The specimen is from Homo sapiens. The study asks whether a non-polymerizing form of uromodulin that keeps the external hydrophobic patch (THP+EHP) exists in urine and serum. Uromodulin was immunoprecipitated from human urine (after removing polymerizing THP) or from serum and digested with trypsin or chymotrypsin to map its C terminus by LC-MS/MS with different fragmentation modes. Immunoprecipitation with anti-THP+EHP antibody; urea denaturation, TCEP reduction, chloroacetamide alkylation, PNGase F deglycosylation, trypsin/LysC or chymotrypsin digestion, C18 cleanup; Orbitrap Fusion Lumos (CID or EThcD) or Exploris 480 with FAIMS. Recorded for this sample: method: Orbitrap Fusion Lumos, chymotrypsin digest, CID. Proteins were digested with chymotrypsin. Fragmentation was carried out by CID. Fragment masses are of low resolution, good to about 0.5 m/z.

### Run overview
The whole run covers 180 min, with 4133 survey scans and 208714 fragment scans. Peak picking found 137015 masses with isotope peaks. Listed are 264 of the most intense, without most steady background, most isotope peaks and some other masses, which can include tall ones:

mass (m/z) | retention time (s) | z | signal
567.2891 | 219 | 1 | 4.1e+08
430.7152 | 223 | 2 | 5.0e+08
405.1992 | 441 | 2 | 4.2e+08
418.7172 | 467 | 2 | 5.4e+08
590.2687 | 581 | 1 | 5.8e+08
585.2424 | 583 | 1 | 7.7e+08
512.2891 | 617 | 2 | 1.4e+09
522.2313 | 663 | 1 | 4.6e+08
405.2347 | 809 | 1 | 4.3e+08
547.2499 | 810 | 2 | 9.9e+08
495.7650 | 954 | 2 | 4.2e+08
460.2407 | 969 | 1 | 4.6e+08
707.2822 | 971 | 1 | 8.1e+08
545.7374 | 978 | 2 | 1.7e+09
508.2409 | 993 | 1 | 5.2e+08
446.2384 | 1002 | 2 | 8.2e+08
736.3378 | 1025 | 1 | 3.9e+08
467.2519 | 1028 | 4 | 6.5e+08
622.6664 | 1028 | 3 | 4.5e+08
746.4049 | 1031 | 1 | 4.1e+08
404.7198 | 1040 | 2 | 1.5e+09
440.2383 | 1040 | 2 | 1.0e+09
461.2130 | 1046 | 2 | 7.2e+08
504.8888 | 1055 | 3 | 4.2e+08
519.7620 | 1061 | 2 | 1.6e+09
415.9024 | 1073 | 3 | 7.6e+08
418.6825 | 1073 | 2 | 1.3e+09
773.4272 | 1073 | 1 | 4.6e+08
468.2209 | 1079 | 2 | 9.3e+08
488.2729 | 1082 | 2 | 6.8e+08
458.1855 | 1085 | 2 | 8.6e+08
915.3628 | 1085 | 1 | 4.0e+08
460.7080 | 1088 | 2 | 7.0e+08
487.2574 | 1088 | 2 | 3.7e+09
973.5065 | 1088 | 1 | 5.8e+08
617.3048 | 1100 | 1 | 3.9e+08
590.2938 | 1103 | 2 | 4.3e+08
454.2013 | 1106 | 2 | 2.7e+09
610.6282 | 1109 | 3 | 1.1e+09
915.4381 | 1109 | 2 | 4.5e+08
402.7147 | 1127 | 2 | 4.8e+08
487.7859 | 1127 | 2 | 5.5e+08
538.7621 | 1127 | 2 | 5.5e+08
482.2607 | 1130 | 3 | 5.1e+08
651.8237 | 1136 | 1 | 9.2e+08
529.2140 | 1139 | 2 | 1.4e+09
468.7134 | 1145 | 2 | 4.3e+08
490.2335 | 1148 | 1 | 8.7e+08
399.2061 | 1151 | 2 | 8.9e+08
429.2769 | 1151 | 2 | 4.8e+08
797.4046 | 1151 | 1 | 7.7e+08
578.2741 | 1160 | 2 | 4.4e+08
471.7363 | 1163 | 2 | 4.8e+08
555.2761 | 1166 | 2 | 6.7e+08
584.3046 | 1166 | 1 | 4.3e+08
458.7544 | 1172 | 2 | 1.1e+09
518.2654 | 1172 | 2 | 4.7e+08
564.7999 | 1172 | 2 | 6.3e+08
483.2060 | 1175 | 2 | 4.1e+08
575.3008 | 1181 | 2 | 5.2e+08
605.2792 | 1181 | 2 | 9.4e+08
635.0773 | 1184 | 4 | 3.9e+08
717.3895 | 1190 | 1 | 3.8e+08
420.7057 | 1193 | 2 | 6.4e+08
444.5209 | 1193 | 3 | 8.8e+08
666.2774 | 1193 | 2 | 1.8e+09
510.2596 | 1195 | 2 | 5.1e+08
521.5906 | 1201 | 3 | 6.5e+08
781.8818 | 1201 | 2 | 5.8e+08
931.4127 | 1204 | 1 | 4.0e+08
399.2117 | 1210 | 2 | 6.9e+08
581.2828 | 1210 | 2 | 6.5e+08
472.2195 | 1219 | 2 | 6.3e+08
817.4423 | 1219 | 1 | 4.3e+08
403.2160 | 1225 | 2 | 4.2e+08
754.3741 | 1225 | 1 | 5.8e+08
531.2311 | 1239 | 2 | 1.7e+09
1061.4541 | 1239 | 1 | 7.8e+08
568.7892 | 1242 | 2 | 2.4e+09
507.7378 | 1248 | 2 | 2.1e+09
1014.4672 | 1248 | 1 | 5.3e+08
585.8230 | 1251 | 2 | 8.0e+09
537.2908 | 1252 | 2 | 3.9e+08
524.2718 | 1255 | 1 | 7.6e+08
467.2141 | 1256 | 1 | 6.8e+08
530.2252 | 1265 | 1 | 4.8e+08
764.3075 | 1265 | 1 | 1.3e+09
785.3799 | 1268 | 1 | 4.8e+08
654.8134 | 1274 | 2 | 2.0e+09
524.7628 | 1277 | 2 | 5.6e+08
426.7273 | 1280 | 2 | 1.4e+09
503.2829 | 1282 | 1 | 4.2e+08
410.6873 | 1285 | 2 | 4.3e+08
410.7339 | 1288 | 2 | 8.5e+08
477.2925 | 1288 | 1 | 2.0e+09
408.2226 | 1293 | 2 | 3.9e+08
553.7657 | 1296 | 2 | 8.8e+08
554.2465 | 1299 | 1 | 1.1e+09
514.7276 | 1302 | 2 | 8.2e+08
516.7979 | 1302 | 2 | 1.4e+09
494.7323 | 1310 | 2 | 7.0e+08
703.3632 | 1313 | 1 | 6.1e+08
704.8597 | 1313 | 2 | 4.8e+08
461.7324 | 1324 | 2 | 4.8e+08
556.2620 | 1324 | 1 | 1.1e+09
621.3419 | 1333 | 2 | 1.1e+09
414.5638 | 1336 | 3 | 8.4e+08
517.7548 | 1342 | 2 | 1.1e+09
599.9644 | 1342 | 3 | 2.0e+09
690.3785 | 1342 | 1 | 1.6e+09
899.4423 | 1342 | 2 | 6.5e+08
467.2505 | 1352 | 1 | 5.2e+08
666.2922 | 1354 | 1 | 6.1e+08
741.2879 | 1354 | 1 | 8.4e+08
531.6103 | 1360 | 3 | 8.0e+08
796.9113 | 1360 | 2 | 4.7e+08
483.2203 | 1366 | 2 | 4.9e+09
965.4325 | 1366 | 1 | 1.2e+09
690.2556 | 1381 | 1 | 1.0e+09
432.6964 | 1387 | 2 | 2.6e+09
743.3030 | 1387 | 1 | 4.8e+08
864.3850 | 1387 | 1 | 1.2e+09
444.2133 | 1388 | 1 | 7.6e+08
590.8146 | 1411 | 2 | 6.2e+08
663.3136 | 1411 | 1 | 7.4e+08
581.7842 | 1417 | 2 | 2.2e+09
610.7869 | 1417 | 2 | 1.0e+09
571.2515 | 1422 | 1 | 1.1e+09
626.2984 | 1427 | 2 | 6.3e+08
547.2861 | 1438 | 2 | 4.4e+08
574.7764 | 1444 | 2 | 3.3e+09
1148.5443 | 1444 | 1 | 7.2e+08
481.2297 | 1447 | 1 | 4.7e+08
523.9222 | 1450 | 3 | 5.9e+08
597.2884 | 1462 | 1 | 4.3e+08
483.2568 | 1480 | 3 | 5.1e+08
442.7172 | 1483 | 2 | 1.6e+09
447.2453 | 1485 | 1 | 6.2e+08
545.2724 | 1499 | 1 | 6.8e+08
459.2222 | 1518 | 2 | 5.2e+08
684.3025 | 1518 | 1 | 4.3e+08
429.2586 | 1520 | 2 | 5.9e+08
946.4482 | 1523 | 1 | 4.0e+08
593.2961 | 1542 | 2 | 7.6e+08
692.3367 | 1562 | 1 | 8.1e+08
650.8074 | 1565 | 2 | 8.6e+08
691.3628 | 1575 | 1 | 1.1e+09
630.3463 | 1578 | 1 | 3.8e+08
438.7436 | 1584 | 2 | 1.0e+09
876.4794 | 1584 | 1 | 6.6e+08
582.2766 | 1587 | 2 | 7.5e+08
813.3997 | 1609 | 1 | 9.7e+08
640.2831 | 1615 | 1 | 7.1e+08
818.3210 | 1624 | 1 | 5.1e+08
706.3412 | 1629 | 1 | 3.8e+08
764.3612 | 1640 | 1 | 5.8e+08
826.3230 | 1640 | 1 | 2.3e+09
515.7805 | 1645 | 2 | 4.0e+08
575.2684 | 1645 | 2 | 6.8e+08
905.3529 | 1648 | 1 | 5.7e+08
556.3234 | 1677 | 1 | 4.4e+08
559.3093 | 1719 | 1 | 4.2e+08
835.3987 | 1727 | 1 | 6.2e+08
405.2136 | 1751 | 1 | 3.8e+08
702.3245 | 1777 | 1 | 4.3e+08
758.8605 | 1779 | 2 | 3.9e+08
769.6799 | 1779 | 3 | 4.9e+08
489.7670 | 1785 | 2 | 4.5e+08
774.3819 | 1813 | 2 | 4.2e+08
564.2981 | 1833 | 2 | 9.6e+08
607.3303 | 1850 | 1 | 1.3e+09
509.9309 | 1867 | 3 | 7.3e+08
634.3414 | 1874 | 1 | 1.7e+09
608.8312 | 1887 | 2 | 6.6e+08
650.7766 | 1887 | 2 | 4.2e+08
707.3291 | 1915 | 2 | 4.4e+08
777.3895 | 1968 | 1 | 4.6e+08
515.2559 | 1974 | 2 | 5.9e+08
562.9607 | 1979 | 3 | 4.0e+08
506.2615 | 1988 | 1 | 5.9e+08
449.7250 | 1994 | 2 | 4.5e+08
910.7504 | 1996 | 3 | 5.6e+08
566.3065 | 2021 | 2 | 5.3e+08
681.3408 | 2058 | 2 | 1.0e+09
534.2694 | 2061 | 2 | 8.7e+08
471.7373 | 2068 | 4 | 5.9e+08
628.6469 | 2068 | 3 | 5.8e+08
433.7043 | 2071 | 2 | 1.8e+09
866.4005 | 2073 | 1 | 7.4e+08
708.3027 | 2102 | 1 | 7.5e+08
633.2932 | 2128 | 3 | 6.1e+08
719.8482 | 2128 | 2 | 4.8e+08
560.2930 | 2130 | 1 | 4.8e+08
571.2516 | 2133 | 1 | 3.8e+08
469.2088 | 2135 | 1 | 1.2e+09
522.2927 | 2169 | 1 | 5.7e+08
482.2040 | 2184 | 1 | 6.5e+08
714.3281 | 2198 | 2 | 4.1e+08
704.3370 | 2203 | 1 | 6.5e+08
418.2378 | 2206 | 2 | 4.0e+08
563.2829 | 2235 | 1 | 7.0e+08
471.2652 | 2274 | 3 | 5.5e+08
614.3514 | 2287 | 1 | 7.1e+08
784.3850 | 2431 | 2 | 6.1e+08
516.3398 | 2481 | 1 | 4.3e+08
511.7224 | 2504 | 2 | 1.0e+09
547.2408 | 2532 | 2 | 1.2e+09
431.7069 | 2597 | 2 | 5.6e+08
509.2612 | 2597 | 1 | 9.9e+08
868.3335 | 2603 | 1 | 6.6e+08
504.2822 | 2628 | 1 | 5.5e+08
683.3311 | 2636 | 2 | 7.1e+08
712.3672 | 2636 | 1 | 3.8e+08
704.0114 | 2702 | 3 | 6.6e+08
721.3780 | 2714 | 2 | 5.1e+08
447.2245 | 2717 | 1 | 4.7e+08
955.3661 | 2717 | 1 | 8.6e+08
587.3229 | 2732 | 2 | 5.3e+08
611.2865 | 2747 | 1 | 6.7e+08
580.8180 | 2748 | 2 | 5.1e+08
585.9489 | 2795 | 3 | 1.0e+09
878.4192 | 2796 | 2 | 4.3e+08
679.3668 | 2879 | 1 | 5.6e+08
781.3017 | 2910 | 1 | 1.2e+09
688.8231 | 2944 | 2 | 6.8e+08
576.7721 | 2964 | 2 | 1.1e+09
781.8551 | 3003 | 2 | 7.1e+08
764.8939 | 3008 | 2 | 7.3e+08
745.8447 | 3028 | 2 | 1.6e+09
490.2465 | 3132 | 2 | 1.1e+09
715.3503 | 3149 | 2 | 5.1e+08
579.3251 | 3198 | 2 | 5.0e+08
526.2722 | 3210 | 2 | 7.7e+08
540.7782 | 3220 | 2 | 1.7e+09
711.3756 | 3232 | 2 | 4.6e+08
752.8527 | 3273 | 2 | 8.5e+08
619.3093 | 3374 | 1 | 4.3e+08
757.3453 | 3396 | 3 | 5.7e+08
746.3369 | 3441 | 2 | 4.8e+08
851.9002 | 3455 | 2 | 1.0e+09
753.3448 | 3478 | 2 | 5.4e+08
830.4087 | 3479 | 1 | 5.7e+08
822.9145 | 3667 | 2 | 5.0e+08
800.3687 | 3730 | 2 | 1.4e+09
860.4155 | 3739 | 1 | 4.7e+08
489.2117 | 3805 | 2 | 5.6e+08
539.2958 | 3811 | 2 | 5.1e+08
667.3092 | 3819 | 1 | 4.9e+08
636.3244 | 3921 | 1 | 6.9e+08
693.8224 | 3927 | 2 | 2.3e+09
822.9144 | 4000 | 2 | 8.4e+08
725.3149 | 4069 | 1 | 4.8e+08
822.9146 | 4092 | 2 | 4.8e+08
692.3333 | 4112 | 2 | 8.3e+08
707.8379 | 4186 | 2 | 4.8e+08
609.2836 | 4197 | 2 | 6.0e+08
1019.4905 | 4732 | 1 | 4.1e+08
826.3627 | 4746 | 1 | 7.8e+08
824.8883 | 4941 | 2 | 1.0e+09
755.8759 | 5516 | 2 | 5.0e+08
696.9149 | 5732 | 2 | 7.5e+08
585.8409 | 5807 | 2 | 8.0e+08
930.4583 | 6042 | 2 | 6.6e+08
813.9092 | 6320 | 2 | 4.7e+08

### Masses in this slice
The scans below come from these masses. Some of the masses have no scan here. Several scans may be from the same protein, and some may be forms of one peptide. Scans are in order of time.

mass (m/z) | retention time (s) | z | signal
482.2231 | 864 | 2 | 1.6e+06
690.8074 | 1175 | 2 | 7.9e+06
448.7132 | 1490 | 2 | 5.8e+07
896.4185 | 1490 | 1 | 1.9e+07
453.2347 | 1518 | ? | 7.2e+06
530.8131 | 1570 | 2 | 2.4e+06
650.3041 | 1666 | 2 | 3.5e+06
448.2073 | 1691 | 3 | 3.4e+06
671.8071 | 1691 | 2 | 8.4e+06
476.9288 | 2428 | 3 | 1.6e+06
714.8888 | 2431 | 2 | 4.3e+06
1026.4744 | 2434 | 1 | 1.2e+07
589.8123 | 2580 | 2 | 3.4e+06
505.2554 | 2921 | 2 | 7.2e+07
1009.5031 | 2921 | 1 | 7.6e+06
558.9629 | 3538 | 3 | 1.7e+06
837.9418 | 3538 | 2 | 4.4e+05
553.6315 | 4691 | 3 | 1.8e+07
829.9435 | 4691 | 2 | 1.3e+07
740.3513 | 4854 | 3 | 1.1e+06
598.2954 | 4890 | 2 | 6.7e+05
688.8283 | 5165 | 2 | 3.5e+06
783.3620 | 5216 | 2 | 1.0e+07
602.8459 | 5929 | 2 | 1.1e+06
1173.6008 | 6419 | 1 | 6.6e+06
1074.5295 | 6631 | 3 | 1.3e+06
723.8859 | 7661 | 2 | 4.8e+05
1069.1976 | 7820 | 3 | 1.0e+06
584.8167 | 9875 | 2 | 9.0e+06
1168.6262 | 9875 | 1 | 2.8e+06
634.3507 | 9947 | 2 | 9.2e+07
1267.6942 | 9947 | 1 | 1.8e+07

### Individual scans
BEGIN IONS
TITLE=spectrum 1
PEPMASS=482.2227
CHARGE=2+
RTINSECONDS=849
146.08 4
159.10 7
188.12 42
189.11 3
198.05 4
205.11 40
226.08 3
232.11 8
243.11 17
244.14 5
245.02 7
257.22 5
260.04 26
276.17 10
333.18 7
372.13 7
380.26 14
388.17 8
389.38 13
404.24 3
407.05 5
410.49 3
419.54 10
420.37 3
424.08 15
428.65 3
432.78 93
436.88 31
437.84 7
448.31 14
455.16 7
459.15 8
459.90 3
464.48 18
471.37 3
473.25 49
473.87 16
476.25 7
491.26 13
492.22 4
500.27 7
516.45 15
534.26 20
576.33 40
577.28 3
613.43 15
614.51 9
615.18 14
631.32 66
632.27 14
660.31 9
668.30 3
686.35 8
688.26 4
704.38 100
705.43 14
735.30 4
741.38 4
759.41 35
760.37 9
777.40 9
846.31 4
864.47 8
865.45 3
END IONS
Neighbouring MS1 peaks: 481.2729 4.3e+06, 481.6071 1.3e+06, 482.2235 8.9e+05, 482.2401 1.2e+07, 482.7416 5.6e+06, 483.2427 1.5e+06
Peak assignments:
ion	m/z
y1 +W	205.11
y2 +A	276.17
y3 +G	333.18
y4 +D	448.31
y5 +K	576.33
y6 +Q	704.38
y7 +C(+57.02)	864.47
y7^2+	432.78
b2 +VC(+57.02)	260.04
b3 +Q	388.17
b4 +K	516.45
b5 +D	631.32
b6 +G	688.26
b7 +A	759.41
b7^2+	380.26
y6-18	686.35
y7-18	846.31
b2-17	243.11
b7-18	741.38
a2	232.11
a6	660.31
precursor-18^2+	473.25
W immonium	159.10
y5 iso1	577.28
b5 iso1	632.27
y6 iso1	705.43
b7 iso1	760.37
y7 iso1	865.45
Putative peptide: VC(+57.02)QKDGAW, confident
Protein: Chymotrypsinogen B2 (CTRB2, Q6GPI1) (or a close relative)

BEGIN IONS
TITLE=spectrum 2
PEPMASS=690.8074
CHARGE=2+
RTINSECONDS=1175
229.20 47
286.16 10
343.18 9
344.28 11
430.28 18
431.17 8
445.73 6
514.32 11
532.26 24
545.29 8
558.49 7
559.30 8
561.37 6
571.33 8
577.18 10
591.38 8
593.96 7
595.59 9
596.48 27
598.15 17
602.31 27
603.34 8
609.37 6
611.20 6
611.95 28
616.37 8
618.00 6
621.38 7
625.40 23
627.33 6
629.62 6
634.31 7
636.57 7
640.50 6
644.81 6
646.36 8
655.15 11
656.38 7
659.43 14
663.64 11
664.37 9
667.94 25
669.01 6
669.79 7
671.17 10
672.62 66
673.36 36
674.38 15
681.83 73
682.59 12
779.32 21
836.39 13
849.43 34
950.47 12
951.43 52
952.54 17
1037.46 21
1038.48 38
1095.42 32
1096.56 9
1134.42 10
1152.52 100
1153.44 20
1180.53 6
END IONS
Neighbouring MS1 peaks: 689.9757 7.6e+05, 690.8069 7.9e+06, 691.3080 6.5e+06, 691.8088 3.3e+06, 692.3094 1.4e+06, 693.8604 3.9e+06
Peak assignments:
ion	m/z
y2 +PL	229.20
y3 +G	286.16
y4 +G	343.18
y5 +S	430.28
y6 +D	545.29
y7 +G	602.31
y9 +C(+57.02)S	849.43
y10 +T	950.47
y11 +S	1037.46
y13^2+ +GK	611.95
y14^2+ +G	640.50
b4	344.28
b6 +ST	532.26
b8 +C(+57.02)S	779.32
b9 +G	836.39
b10 +D	951.43
b11 +S	1038.48
b12 +G	1095.42
b13 +G	1152.52
b14^2+ +P	625.40
b6-18	514.32
b13-18	1134.42
a7	664.37
precursor-18^2+	681.83
y7 iso1	603.34
b10 iso1	952.54
b12 iso1	1096.56
b13 iso1	1153.44
Putative peptide: TGGKSTC(+57.02)SGDSGGPL, confident
Protein: Prostate-specific antigen (KLK3, P07288)

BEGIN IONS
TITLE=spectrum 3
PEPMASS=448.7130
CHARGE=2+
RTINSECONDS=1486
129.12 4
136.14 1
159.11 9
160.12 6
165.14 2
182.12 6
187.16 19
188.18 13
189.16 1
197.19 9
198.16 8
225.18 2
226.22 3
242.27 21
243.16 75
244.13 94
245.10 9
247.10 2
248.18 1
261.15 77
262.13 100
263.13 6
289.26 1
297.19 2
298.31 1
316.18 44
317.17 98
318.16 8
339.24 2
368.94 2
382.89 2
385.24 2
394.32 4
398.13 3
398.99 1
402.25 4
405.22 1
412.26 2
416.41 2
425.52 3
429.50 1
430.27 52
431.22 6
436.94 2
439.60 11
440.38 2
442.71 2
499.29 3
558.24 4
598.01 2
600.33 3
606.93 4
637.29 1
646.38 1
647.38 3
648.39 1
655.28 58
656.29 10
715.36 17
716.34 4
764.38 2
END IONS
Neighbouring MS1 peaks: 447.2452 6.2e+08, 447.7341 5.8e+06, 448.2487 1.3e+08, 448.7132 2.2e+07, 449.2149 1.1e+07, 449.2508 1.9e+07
Peak assignments:
ion	m/z
y1 +Y	182.12
y2 +D	297.19
y3 +T	398.13
y4 +C(+57.02)	558.24
y5 +P	655.28
b2 +KI	242.27
b4 +PC(+57.02)	499.29
b5 +T	600.33
b6 +D	715.36
precursor-18^2+	439.60
y3 iso1	398.99
y5 iso1	656.29
b6 iso1	716.34
Putative peptide: KIPC(+57.02)TDY, probable
Protein: Ganglioside GM2 activator (GM2A, P17900)

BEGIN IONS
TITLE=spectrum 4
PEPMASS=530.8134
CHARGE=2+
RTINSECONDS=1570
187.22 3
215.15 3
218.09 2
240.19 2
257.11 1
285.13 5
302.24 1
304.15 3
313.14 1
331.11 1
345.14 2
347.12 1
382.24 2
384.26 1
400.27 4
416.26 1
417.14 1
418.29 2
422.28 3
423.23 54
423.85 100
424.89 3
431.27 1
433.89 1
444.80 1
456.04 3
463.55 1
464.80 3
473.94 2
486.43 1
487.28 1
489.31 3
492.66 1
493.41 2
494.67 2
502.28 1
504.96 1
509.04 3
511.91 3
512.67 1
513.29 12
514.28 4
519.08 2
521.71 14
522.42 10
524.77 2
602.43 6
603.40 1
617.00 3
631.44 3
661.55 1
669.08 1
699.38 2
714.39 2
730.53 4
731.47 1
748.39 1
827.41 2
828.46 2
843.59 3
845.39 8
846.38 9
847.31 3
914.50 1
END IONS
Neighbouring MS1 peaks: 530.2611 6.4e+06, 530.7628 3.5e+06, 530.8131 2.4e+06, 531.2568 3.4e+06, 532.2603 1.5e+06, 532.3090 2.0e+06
Peak assignments:
ion	m/z
y5	489.31
y6 +I	602.43
y7 +K	730.53
y8 +I	843.59
y8^2+	422.28
y4-18	400.27
precursor-18^2+	521.71
y6 iso1	603.40
y7 iso1	731.47
Putative peptide: GC(+57.02)IKIAASLK, probable
Protein: Ganglioside GM2 activator (GM2A, P17900)

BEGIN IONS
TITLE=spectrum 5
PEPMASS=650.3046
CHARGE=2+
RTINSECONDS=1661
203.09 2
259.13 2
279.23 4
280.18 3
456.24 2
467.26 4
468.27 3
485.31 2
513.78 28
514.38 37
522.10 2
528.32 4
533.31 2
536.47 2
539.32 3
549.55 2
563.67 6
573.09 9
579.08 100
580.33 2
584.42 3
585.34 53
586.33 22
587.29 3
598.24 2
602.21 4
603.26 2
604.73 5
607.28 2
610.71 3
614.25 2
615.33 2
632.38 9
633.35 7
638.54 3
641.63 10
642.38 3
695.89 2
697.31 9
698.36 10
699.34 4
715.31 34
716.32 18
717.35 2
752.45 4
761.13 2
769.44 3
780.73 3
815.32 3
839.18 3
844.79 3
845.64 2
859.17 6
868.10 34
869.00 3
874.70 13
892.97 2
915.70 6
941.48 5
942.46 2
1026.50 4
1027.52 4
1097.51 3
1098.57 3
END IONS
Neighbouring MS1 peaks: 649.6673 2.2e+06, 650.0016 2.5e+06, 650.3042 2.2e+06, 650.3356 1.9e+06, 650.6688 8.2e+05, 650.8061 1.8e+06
Peak assignments:
ion	m/z
y2 +PS	203.09
y5 +PER	585.34
y6 +L	698.36
y7 +A	769.44
y9 +PC(+57.02)	1026.50
y9^2+	513.78
b6	602.21
b7 +L	715.31
b9 +PE	941.48
b10 +R	1097.51
y7-17	752.45
b7-18	697.31
precursor-18^2+	641.63
y5 iso1	586.33
y6 iso1	699.34
b7 iso1	716.32
b9 iso1	942.46
y9 iso1	1027.52
Putative peptide: GSEPC(+57.02)ALPERPS, confident
Protein: Prostate-specific antigen (KLK3, P07288)

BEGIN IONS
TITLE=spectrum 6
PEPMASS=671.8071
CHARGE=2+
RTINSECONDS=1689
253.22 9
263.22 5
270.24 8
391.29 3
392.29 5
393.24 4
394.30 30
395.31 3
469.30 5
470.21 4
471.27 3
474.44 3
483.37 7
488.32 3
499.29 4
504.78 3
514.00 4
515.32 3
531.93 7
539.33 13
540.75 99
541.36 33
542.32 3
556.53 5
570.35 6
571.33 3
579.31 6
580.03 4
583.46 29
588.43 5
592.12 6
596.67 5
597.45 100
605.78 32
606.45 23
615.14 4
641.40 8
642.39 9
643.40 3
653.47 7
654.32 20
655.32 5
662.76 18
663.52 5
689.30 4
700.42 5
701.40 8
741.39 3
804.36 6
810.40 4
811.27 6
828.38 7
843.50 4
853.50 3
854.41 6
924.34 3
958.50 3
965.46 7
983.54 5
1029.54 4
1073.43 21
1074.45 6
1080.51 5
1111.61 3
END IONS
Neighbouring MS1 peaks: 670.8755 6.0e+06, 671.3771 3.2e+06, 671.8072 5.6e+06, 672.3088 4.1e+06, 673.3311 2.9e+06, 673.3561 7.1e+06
Peak assignments:
ion	m/z
y2 +LM	263.22
y4 +HD	515.32
y6 +SS	689.30
y7 +D	804.36
y10 +PGD	1073.43
b2 +LR	270.24
b5 +PGD	539.33
b6 +D	654.32
b7 +S	741.39
b8 +S	828.38
b9 +H	965.46
b10 +D	1080.51
b10^2+	540.75
b11^2+ +L	597.45
y11-18^2+	606.45
b2-17	253.22
b8-18	810.40
precursor-18^2+	662.76
b6 iso1	655.32
y10 iso1	1074.45
Putative peptide: LRPGDDSSHDLM, confident
Protein: Prostate-specific antigen (KLK3, P07288)

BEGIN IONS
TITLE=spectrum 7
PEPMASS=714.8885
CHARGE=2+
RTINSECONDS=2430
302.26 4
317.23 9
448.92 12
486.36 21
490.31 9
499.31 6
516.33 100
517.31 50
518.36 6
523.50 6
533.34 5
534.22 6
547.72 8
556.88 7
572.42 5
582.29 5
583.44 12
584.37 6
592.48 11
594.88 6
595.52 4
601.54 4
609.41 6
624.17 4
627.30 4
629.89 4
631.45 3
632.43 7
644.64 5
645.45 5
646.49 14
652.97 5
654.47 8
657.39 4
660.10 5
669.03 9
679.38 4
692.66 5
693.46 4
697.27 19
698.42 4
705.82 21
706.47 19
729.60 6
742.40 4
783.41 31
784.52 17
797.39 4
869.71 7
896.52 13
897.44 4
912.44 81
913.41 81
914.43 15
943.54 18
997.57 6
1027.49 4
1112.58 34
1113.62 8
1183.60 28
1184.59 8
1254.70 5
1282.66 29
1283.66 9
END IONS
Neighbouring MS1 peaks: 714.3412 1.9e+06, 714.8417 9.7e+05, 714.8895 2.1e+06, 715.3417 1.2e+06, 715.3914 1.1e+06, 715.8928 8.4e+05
Peak assignments:
ion	m/z
y3 +AVK	317.23
y5 +TD	533.34
y6 +L	646.49
y9 +PAE	943.54
b4	486.36
b5 +P	583.44
b6 +A	654.47
b7 +E	783.41
b8 +L	896.52
b8^2+	448.92
b9 +T	997.57
b10 +D	1112.58
b11 +A	1183.60
b11^2+	592.48
b12 +V	1282.66
y5-17	516.33
precursor-18^2+	705.82
b5 iso1	584.37
b7 iso1	784.52
b8 iso1	897.44
b10 iso1	1113.62
b11 iso1	1184.59
b12 iso1	1283.66
Putative peptide: RLSEPAELTDAVK, confident
Protein: Prostate-specific antigen (KLK3, P07288)

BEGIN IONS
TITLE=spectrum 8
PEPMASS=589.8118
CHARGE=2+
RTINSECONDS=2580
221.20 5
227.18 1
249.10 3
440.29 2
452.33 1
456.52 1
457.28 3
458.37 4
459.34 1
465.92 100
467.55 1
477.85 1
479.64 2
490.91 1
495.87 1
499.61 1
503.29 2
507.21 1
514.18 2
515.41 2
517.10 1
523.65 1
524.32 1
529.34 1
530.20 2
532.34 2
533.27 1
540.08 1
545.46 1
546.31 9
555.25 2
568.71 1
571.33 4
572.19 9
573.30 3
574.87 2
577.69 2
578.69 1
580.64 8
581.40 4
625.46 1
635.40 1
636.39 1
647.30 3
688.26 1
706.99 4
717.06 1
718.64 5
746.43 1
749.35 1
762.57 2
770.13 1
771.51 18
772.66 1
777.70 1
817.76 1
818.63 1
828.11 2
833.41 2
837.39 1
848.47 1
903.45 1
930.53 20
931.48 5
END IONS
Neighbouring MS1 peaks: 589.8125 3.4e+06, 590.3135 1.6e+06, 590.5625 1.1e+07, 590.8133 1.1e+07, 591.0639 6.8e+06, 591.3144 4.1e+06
Peak assignments:
ion	m/z
y6	647.30
y9 +PSV	930.53
y9^2+	465.92
b2 +TF	249.10
b5-18	514.18
a2	221.20
y9 iso1	931.48
Putative peptide: TFPSVRQSSGL, confident

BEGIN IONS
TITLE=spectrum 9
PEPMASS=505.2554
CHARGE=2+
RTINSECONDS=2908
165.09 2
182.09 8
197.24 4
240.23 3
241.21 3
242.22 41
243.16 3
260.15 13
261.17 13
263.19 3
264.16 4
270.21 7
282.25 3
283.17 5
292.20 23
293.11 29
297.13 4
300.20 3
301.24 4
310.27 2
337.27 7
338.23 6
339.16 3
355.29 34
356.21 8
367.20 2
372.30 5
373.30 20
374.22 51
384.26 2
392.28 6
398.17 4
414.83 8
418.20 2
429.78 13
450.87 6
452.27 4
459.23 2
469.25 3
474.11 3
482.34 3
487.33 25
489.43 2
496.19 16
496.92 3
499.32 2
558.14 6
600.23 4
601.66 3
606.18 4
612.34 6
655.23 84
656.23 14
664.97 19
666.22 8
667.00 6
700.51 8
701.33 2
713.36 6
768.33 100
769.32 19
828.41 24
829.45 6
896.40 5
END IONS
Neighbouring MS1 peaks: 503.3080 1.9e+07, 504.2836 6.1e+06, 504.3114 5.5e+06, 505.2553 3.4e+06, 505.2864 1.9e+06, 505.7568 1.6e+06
Relative to scan 3, this peptide measures about 113.08 Da heavier. Recurring here: that scan's y1, y2, y3, y4 and y5. Shifted by that mass: that scan's b2 to 355.29 (b3 here), b4 to 612.34 (b5 here), b5 to 713.36 (b6 here), b6 to 828.41 (b7 here).
Peak assignments:
ion	m/z
y1 +Y	182.09
y2 +D	297.13
y3 +T	398.17
y4 +C(+57.02)	558.14
y5 +P	655.23
y6 +I	768.33
y7 +K	896.40
b2 +IK	242.22
b3 +I	355.29
b4 +P	452.27
b5 +C(+57.02)	612.34
b6 +T	713.36
b7 +D	828.41
b7^2+	414.83
b3-18	337.27
precursor-18^2+	496.19
b3 iso1	356.21
y5 iso1	656.23
y6 iso1	769.32
b7 iso1	829.45
Putative peptide: IKIPC(+57.02)TDY, confident
Protein: Ganglioside GM2 activator (GM2A, P17900)

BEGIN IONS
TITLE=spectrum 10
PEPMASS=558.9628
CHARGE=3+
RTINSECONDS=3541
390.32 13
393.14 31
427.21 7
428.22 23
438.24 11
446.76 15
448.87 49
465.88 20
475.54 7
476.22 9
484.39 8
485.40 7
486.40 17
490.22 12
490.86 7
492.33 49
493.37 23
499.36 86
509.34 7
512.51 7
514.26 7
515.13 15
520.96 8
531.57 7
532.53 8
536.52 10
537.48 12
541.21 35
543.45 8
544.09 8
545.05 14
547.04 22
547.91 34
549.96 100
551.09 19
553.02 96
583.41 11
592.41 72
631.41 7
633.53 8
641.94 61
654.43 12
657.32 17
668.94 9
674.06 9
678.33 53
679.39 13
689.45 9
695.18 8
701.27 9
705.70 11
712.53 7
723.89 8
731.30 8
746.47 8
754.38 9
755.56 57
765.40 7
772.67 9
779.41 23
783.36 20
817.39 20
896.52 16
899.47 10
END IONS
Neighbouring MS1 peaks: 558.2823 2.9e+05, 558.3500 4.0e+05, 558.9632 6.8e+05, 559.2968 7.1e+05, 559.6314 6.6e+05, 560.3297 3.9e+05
Relative to scan 7, this peptide measures about 246.10 Da heavier. Recurring here: scan 7's b6, b7, b8, b8^2+ and b11^2+. Shifted by that mass: scan 7's y5 to 779.41 (y7 here).
Peak assignments:
ion	m/z
y3 +KVM(+15.99)	393.14
y4 +V	492.33
y6 +DA	678.33
y7 +T	779.41
y7^2+	390.32
y8^2+ +L	446.76
y10^2+ +AE	547.04
b6	654.43
b7 +E	783.36
b8 +L	896.52
b8^2+	448.87
b9^2+ +T	499.36
b11^2+ +DA	592.41
b12^2+ +V	641.94
b14^2+ +KV	755.56
b7-18	765.40
b10-18^2+	547.91
b14-18^2+	746.47
b5 or b11-18^2+	583.41
precursor-18^3+	553.02
y6 iso1	679.39
Putative peptide: RLSEPAELTDAVKVM(+15.99), confident
Protein: Prostate-specific antigen (KLK3, P07288)

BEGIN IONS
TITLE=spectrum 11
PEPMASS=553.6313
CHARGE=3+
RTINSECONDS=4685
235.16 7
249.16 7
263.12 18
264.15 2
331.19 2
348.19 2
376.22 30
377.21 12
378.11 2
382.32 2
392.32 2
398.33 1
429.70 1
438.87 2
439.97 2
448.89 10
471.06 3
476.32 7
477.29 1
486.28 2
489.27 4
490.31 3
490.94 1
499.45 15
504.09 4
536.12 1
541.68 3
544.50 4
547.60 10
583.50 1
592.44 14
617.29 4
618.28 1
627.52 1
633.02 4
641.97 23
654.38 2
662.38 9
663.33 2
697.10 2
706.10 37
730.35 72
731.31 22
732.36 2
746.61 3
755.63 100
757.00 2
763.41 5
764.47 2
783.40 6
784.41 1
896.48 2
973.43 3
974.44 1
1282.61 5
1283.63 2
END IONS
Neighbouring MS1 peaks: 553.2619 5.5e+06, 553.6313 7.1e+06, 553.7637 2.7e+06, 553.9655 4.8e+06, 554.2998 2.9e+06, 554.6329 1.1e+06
Relative to scan 10, this peptide measures about 15.99 Da lighter. The peaks in common include that scan's b6, b7, b8, b8^2+, b9^2+, b11^2+, b12^2+ and b14^2+. Shifted by that mass, divided by the ion's charge: scan 10's y3 to 377.21, y4 to 476.32, y6 to 662.38, y7 to 763.41, y7^2+ to 382.32.
Peak assignments:
ion	m/z
y2 +VM	249.16
y3 +K	377.21
y4 +V	476.32
y6 +DA	662.38
y7 +T	763.41
y7^2+	382.32
y8^2+ +L	438.87
b4	486.28
b6 +PA	654.38
b7 +E	783.40
b8 +L	896.48
b8^2+	448.89
b9^2+ +T	499.45
b11^2+ +DA	592.44
b12 +V	1282.61
b12^2+	641.97
b13^2+ +K	706.10
b14^2+ +V	755.63
b12-18^2+	633.02
b14-18^2+	746.61
y3 iso1	378.11
y4 iso1	477.29
y6 iso1	663.33
y7 iso1	764.47
b7 iso1	784.41
b12 iso1	1283.63
Putative peptide: RLSEPAELTDAVKVM, confident
Protein: Prostate-specific antigen (KLK3, P07288)

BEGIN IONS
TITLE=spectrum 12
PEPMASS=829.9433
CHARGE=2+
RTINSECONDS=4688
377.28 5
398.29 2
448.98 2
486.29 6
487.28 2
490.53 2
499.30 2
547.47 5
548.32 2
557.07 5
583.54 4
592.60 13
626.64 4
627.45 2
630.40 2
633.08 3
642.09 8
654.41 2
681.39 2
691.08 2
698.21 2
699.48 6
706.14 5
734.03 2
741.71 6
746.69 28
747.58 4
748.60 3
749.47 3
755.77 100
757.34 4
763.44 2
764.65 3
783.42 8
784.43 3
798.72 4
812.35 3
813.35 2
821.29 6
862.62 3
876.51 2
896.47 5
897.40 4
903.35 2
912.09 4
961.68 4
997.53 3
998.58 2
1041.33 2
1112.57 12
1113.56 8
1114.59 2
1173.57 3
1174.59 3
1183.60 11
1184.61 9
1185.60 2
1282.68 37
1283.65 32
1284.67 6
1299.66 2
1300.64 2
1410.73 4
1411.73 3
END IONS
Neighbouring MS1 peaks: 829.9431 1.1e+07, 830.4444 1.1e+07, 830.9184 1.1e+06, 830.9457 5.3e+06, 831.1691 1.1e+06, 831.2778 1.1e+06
Same neutral mass as scan 11, at another charge and at about the same time. Recurring here: that scan's b4, b6, b7, b8, b11^2+, b12, b14^2+ and y3.
Peak assignments:
ion	m/z
y3 +KVM	377.28
y5 +AV	547.47
y11	1173.57
b4	486.29
b6 +PA	654.41
b7 +E	783.42
b8 +L	896.47
b9 +T	997.53
b10 +D	1112.57
b11 +A	1183.60
b11^2+	592.60
b12 +V	1282.68
b13 +K	1410.73
b14^2+ +V	755.77
b14-18^2+	746.69
b4 iso1	487.28
y5 iso1	548.32
b7 iso1	784.43
b9 iso1	998.58
b10 iso1	1113.56
y11 iso1	1174.59
b11 iso1	1184.61
b12 iso1	1283.65
b13 iso1	1411.73
Putative peptide: RLSEPAELTDAVKVM, confident
Protein: Prostate-specific antigen (KLK3, P07288)

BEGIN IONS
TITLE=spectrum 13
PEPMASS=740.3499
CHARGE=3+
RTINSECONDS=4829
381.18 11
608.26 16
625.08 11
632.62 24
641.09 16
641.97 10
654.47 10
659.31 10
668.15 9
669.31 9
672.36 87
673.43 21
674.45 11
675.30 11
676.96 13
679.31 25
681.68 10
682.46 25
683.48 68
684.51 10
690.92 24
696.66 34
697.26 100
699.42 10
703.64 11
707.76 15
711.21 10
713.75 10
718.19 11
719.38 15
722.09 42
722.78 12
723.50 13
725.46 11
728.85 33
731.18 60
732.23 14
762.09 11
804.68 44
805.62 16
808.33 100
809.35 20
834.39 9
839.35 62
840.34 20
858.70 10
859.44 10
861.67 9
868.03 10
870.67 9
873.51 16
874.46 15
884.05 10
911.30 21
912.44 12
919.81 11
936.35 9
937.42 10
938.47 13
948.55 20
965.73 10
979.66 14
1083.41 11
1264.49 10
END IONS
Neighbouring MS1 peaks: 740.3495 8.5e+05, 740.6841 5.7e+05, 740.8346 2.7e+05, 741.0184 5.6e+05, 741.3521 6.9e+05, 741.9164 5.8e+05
Peak assignments:
ion	m/z
y3 +HPQ	381.18
y5 +QV	608.26
y6 +A	679.31
y7 +C(+57.02)	839.35
y8 +V	938.47
b12^2+	690.92
b15^2+ +C(+57.02)AQ	870.67
b16^2+ +V	919.81
b7-18	834.39
y7 iso1	840.34
Putative peptide: QC(+57.02)VDLHVISNDVC(+57.02)AQVHPQ, confident
Protein: Prostate-specific antigen (KLK3, P07288)

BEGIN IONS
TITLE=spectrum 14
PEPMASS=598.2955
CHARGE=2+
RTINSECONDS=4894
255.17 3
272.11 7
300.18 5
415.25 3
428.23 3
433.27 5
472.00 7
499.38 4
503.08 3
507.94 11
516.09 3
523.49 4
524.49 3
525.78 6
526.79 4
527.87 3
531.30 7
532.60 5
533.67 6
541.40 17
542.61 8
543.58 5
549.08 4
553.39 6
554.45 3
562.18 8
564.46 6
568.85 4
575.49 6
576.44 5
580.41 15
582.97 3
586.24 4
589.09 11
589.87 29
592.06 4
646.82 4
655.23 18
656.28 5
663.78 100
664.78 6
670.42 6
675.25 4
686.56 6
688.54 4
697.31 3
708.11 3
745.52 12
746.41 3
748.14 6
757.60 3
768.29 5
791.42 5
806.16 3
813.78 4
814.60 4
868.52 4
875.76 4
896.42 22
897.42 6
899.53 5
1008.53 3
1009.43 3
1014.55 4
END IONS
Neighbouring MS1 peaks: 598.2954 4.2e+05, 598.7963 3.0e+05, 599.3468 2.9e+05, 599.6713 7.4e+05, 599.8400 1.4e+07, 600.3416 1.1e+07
Relative to scan 9, this peptide measures about 186.08 Da heavier. The peaks in common include scan 9's y5, y6 and y7. Moved by the same mass, divided by the ion's charge: that scan's b2 to 428.23 (b3 here), b3 to 541.40 (b4 here), b6 to 899.53 (b7 here), b7 to 1014.55 (b8 here), b7^2+ to 507.94 (b8^2+ here).
Peak assignments:
ion	m/z
y5	655.23
y6 +I	768.29
y7 +K	896.42
y8 +I	1009.43
b2 +WI	300.18
b3 +K	428.23
b4 +I	541.40
b7 +PC(+57.02)T	899.53
b8 +D	1014.55
b8^2+	507.94
a2	272.11
precursor-18^2+	589.09
y5 iso1	656.28
y7 iso1	897.42
Putative peptide: WIKIPC(+57.02)TDY, confident
Protein: Ganglioside GM2 activator (GM2A, P17900)

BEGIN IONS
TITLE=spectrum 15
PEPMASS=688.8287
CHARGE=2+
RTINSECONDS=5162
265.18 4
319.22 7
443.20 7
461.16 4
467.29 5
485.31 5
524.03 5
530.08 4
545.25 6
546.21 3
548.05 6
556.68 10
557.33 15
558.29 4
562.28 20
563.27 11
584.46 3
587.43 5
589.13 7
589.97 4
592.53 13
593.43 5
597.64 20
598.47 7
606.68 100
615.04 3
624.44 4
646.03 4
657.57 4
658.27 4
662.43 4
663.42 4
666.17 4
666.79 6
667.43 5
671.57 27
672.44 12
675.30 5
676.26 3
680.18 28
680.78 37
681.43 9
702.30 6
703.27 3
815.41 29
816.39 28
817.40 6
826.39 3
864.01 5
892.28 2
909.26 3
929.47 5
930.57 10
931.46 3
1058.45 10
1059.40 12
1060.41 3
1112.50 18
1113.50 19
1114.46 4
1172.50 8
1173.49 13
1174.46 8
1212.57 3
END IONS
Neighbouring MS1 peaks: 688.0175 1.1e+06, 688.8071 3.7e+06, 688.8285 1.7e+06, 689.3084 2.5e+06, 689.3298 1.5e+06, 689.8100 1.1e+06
Peak assignments:
ion	m/z
y2 +VF	265.18
y6	666.17
y8 +PE	892.28
b4	485.31
b7 +PED	826.39
b10 +TGQ	1112.50
b10^2+	556.68
b11^2+ +V	606.68
b4-18	467.29
precursor-17^2+	680.78
Putative peptide: SLFHPEDTGQVF, confident
Protein: Prostate-specific antigen (KLK3, P07288)

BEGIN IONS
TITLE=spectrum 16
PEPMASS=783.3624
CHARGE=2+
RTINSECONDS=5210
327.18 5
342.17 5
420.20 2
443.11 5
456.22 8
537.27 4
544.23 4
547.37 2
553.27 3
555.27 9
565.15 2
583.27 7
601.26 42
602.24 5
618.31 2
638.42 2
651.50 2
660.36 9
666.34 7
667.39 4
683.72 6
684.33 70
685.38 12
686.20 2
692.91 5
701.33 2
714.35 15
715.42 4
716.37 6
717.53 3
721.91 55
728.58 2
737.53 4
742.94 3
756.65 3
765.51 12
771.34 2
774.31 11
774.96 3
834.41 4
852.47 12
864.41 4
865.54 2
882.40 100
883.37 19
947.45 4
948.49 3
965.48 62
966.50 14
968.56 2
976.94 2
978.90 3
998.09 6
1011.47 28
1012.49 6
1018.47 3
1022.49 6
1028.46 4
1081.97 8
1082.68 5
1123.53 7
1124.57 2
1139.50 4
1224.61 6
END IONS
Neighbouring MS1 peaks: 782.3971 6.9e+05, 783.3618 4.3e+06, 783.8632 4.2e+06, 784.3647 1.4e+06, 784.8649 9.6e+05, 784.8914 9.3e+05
Peak assignments:
ion	m/z
y2 +C(+57.02)Y	342.17
y3 +T	443.11
y4 +T	544.23
y5 +G	601.26
y6 +L	714.35
y8 +PA	882.40
y9 +E	1011.47
y10 +Q	1139.50
b5	555.27
b6 +E	684.33
b8 +PA	852.47
b9 +L	965.48
b10 +G	1022.49
b11 +T	1123.53
b12 +T	1224.61
y5-18	583.27
y8-18	864.41
b5-18	537.27
b6-18	666.34
b8-18	834.41
b9-18	947.45
precursor-18^2+	774.31
y5 iso1	602.24
b6 iso1	685.38
y6 iso1	715.42
y8-18 iso1	865.54
y8 iso1	883.37
b9 iso1	966.50
y9 iso1	1012.49
b11 iso1	1124.57
Putative peptide: DLPTQEPALGTTC(+57.02)Y, confident
Protein: Prostate-specific antigen (KLK3, P07288)

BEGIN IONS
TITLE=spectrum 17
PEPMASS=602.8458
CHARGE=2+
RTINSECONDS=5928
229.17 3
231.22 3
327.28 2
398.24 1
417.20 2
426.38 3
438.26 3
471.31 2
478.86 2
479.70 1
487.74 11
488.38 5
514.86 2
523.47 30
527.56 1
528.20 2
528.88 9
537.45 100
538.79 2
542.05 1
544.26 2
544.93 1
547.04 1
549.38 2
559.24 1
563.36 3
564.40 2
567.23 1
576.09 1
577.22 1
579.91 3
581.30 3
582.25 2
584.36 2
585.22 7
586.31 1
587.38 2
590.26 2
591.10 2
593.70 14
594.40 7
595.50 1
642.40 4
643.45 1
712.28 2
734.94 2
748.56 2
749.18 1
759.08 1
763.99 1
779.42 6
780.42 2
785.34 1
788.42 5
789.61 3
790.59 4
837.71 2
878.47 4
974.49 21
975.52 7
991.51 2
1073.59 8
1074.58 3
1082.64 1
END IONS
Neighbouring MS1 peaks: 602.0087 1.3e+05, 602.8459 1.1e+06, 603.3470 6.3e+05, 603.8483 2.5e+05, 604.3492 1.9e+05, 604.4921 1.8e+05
Peak assignments:
ion	m/z
y2 +VL	231.22
y6	779.42
y7 +V	878.47
b5	426.38
b6 +H	563.36
b8 +PQ	788.42
b9 +W	974.49
b10^2+ +V	537.45
precursor-18^2+	593.70
b6 iso1	564.40
y6 iso1	780.42
b8 iso1	789.61
b9 iso1	975.52
Putative peptide: GGVLVHPQWVL, confident
Protein: Prostate-specific antigen (KLK3, P07288) (or a close relative)

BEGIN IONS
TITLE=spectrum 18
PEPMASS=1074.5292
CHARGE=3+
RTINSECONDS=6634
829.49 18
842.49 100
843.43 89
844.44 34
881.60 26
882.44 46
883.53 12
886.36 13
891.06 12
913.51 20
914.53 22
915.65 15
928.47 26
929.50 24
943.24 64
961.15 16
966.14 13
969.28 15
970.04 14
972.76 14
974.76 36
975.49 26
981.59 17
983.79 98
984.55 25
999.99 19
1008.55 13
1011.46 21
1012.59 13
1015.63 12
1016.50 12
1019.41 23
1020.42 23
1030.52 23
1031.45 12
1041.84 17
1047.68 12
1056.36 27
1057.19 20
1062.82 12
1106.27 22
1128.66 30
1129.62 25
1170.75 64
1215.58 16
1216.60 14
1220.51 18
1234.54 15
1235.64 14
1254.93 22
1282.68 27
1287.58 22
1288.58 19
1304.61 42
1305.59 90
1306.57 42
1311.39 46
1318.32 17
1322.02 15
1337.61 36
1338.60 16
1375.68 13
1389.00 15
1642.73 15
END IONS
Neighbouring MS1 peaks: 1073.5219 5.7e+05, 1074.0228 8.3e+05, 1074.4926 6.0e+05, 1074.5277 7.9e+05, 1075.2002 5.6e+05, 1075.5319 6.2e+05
Peak assignments:
ion	m/z
y8	882.44
y9 +E	1011.46
y12 +PTQ	1337.61
b12	1282.68
b16^2+	886.36
b17^2+ +L	943.24
b20^2+ +PTQ	1106.27
b21^2+ +E	1170.75
b23^2+ +PA	1254.93
b24^2+ +L	1311.39
y8 iso1	883.53
y9 iso1	1012.59
y12 iso1	1338.60
Putative peptide: RLSEPAELTDAVKVM(+15.99)DLPTQEPALGTTC(+57.02)Y, probable
Protein: Prostate-specific antigen (KLK3, P07288)

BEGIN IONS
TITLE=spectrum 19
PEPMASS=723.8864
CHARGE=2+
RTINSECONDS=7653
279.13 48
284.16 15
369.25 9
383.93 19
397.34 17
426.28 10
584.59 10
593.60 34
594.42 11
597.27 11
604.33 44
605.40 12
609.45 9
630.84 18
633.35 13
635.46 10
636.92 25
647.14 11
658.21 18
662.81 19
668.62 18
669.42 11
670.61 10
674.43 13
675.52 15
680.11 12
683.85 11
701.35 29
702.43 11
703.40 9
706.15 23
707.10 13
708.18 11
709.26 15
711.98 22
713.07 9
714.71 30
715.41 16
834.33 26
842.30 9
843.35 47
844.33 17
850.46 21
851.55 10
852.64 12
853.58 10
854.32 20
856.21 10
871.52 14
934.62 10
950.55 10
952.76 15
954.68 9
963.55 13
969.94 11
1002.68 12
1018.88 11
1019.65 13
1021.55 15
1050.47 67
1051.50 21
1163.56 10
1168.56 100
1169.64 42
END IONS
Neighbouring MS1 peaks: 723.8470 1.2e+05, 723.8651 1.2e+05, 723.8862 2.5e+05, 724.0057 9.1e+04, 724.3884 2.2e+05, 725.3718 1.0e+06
Peak assignments:
ion	m/z
y2 +PY	279.13
y3 +F	426.28
y5 +GN	597.27
y7 +EQ	854.32
y9 +PV	1050.47
y10 +L	1163.56
b3 +VIA	284.16
b4 +L	397.34
b8	850.46
b10 +GN	1021.55
b11 +F	1168.56
a4	369.25
precursor-18^2+	714.71
b8 iso1	851.55
y9 iso1	1051.50
b11 iso1	1169.64
Putative peptide: VIALPVEQGNFPY, confident
Protein: Protein CutA (CUTA, O60888)

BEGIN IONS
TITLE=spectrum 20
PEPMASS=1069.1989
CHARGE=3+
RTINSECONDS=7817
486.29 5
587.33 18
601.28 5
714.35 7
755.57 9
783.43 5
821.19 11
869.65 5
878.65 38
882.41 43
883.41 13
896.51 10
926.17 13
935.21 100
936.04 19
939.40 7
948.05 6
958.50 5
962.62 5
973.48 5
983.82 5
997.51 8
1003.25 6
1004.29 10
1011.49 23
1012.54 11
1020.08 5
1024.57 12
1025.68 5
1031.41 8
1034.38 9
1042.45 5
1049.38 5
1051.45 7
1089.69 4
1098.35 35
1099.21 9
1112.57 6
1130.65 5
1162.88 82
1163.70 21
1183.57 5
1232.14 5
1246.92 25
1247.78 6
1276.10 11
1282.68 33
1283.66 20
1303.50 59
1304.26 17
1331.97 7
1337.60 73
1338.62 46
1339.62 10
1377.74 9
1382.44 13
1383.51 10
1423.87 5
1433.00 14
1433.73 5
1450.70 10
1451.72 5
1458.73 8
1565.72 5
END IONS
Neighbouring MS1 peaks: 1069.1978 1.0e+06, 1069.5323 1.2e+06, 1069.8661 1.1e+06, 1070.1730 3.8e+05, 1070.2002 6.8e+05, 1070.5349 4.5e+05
Relative to scan 18, the neutral mass is about 15.99 Da lighter. The peaks in common include scan 18's b12, y8, y9 and y12. Moved by the same mass, divided by the ion's charge: that scan's b16^2+ to 878.65, b17^2+ to 935.21, b20^2+ to 1098.35, b21^2+ to 1162.88, b23^2+ to 1246.92.
Peak assignments:
ion	m/z
y5	601.28
y6 +L	714.35
y8 +PA	882.41
y9 +E	1011.49
y12 +PTQ	1337.60
y13 +L	1450.70
y14 +D	1565.72
y17^2+ +KVM	962.62
b4	486.29
b7 +PAE	783.43
b8 +L	896.51
b9 +T	997.51
b10 +D	1112.57
b11 +A	1183.57
b12 +V	1282.68
b14^2+ +KV	755.57
b15^2+ +M	821.19
b16^2+ +D	878.65
b17^2+ +L	935.21
b18^2+ +P	983.82
b19^2+ +T	1034.38
b20^2+ +Q	1098.35
b21^2+ +E	1162.88
b23^2+ +PA	1246.92
b24^2+ +L	1303.50
b25^2+ +G	1331.97
b26^2+ +T	1382.44
b27^2+ +T	1433.00
y13-17	1433.73
b17-18^2+	926.17
b27-18^2+	1423.87
y8 iso1	883.41
y9 iso1	1012.54
b12 iso1	1283.66
y12 iso1	1338.62
y13 iso1	1451.72
Putative peptide: RLSEPAELTDAVKVMDLPTQEPALGTTC(+57.02)Y, confident
Protein: Prostate-specific antigen (KLK3, P07288)

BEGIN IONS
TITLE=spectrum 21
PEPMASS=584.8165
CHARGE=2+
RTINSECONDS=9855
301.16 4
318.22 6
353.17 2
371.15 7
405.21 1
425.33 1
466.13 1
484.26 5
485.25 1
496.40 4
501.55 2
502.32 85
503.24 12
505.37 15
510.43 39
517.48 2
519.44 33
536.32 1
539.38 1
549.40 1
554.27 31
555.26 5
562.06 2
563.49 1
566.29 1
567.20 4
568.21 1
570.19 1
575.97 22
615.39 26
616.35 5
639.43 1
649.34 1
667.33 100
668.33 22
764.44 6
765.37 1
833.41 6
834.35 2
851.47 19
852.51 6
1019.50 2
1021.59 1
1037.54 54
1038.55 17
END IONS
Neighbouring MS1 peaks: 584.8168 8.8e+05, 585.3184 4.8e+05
Peak assignments:
ion	m/z
y2 +WL	318.22
y3 +S	405.21
y4 +P	502.32
y5 +L	615.39
b5	554.27
b6 +L	667.33
b7 +P	764.44
b8 +S	851.47
b9 +W	1037.54
y2-17	301.16
y4-18	484.26
b8-18	833.41
precursor-18^2+	575.97
y4-18 iso1	485.25
y4 iso1	503.24
b5 iso1	555.26
y5 iso1	616.35
b6 iso1	668.33
b7 iso1	765.37
b8-18 iso1	834.35
b8 iso1	852.51
b9 iso1	1038.55
Putative peptide: VPDLELPSWL, confident
Protein: Ganglioside GM2 activator (GM2A, P17900)

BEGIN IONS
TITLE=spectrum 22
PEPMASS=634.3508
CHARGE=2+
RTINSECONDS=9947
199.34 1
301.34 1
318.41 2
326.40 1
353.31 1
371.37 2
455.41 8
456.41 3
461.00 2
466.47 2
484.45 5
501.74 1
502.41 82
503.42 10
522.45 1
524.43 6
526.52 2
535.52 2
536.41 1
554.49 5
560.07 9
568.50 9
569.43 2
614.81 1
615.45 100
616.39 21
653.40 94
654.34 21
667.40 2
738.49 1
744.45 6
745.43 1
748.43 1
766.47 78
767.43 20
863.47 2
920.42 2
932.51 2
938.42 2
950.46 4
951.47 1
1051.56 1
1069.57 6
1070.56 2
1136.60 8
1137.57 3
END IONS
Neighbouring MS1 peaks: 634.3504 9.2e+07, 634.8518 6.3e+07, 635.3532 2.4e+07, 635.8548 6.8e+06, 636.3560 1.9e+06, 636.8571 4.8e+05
Against scan 21, this peptide measures about 99.07 Da heavier. The peaks in common include that scan's y2, y4 and y5. Shifted by that mass: scan 21's b5 to 653.40 (b6 here), b6 to 766.47 (b7 here), b8 to 950.46 (b9 here), b9 to 1136.60 (b10 here).
Peak assignments:
ion	m/z
y2 +WL	318.41
y4 +PS	502.41
y5 +L	615.45
y6 +E	744.45
y9 +PDL	1069.57
b5	524.43
b6 +E	653.40
b7 +L	766.47
b9 +PS	950.46
b10 +W	1136.60
y4-18	484.45
b9-18	932.51
y4 iso1	503.42
y5 iso1	616.39
b6 iso1	654.34
y6 iso1	745.43
b7 iso1	767.43
b9 iso1	951.47
y9 iso1	1070.56
b10 iso1	1137.57
Putative peptide: VVPDLELPSWL, confident
Protein: Ganglioside GM2 activator (GM2A, P17900)

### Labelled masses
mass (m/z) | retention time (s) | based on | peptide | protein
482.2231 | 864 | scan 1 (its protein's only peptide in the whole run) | VC(+57.02)QKDGAW | CTRB2 (or a close relative) (rests on one peptide)
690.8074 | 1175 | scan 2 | TGGKSTC(+57.02)SGDSGGPL | KLK3
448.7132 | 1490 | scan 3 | KIPC(+57.02)TDY | GM2A
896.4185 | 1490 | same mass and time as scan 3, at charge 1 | KIPC(+57.02)TDY | GM2A
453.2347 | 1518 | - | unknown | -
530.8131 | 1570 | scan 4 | GC(+57.02)IKIAASLK | GM2A
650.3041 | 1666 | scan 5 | GSEPC(+57.02)ALPERPS | KLK3
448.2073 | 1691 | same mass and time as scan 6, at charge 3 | LRPGDDSSHDLM | KLK3
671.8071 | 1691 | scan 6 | LRPGDDSSHDLM | KLK3
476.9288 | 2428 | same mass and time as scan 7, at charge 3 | RLSEPAELTDAVK | KLK3
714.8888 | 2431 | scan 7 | RLSEPAELTDAVK | KLK3
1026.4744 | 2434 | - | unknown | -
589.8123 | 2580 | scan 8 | TFPSVRQSSGL | -
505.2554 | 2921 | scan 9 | IKIPC(+57.02)TDY | GM2A
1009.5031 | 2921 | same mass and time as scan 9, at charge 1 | IKIPC(+57.02)TDY | GM2A
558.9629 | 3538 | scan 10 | RLSEPAELTDAVKVM(+15.99) | KLK3
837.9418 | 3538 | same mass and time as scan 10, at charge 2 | RLSEPAELTDAVKVM(+15.99) | KLK3
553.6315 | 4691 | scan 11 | RLSEPAELTDAVKVM | KLK3
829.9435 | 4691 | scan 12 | RLSEPAELTDAVKVM | KLK3
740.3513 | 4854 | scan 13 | QC(+57.02)VDLHVISNDVC(+57.02)AQVHPQ | KLK3
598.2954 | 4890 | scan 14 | WIKIPC(+57.02)TDY | GM2A
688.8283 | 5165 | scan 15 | SLFHPEDTGQVF | KLK3
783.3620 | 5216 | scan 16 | DLPTQEPALGTTC(+57.02)Y | KLK3
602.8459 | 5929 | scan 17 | GGVLVHPQWVL | KLK3 (or a close relative)
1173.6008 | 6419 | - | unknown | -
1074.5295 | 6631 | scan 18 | RLSEPAELTDAVKVM(+15.99)DLPTQEPALGTTC(+57.02)Y | KLK3
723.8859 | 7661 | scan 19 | VIALPVEQGNFPY | CUTA
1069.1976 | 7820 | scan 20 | RLSEPAELTDAVKVMDLPTQEPALGTTC(+57.02)Y | KLK3
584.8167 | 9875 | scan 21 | VPDLELPSWL | GM2A
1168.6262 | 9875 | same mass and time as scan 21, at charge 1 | VPDLELPSWL | GM2A
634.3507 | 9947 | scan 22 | VVPDLELPSWL | GM2A
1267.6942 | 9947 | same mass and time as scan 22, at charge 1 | VVPDLELPSWL | GM2A

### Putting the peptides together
- Scans 2, 5, 6, 7, 10, 11, 12, 13, 15, 16, 17, 18 and 20: 10 peptides of Prostate-specific antigen (KLK3, P07288). These scans cover residues 51-61, 79-90, 111-122, 125-153, 172-190, 203-217 and 230-241 of its 261 residues. 1 of the peptides could also come from a close relative.
- Scans 3, 4, 9, 14, 21 and 22: 6 peptides of Ganglioside GM2 activator (GM2A, P17900). These scans cover residues 94-102, 153-163 and 182-191 of its 193 residues.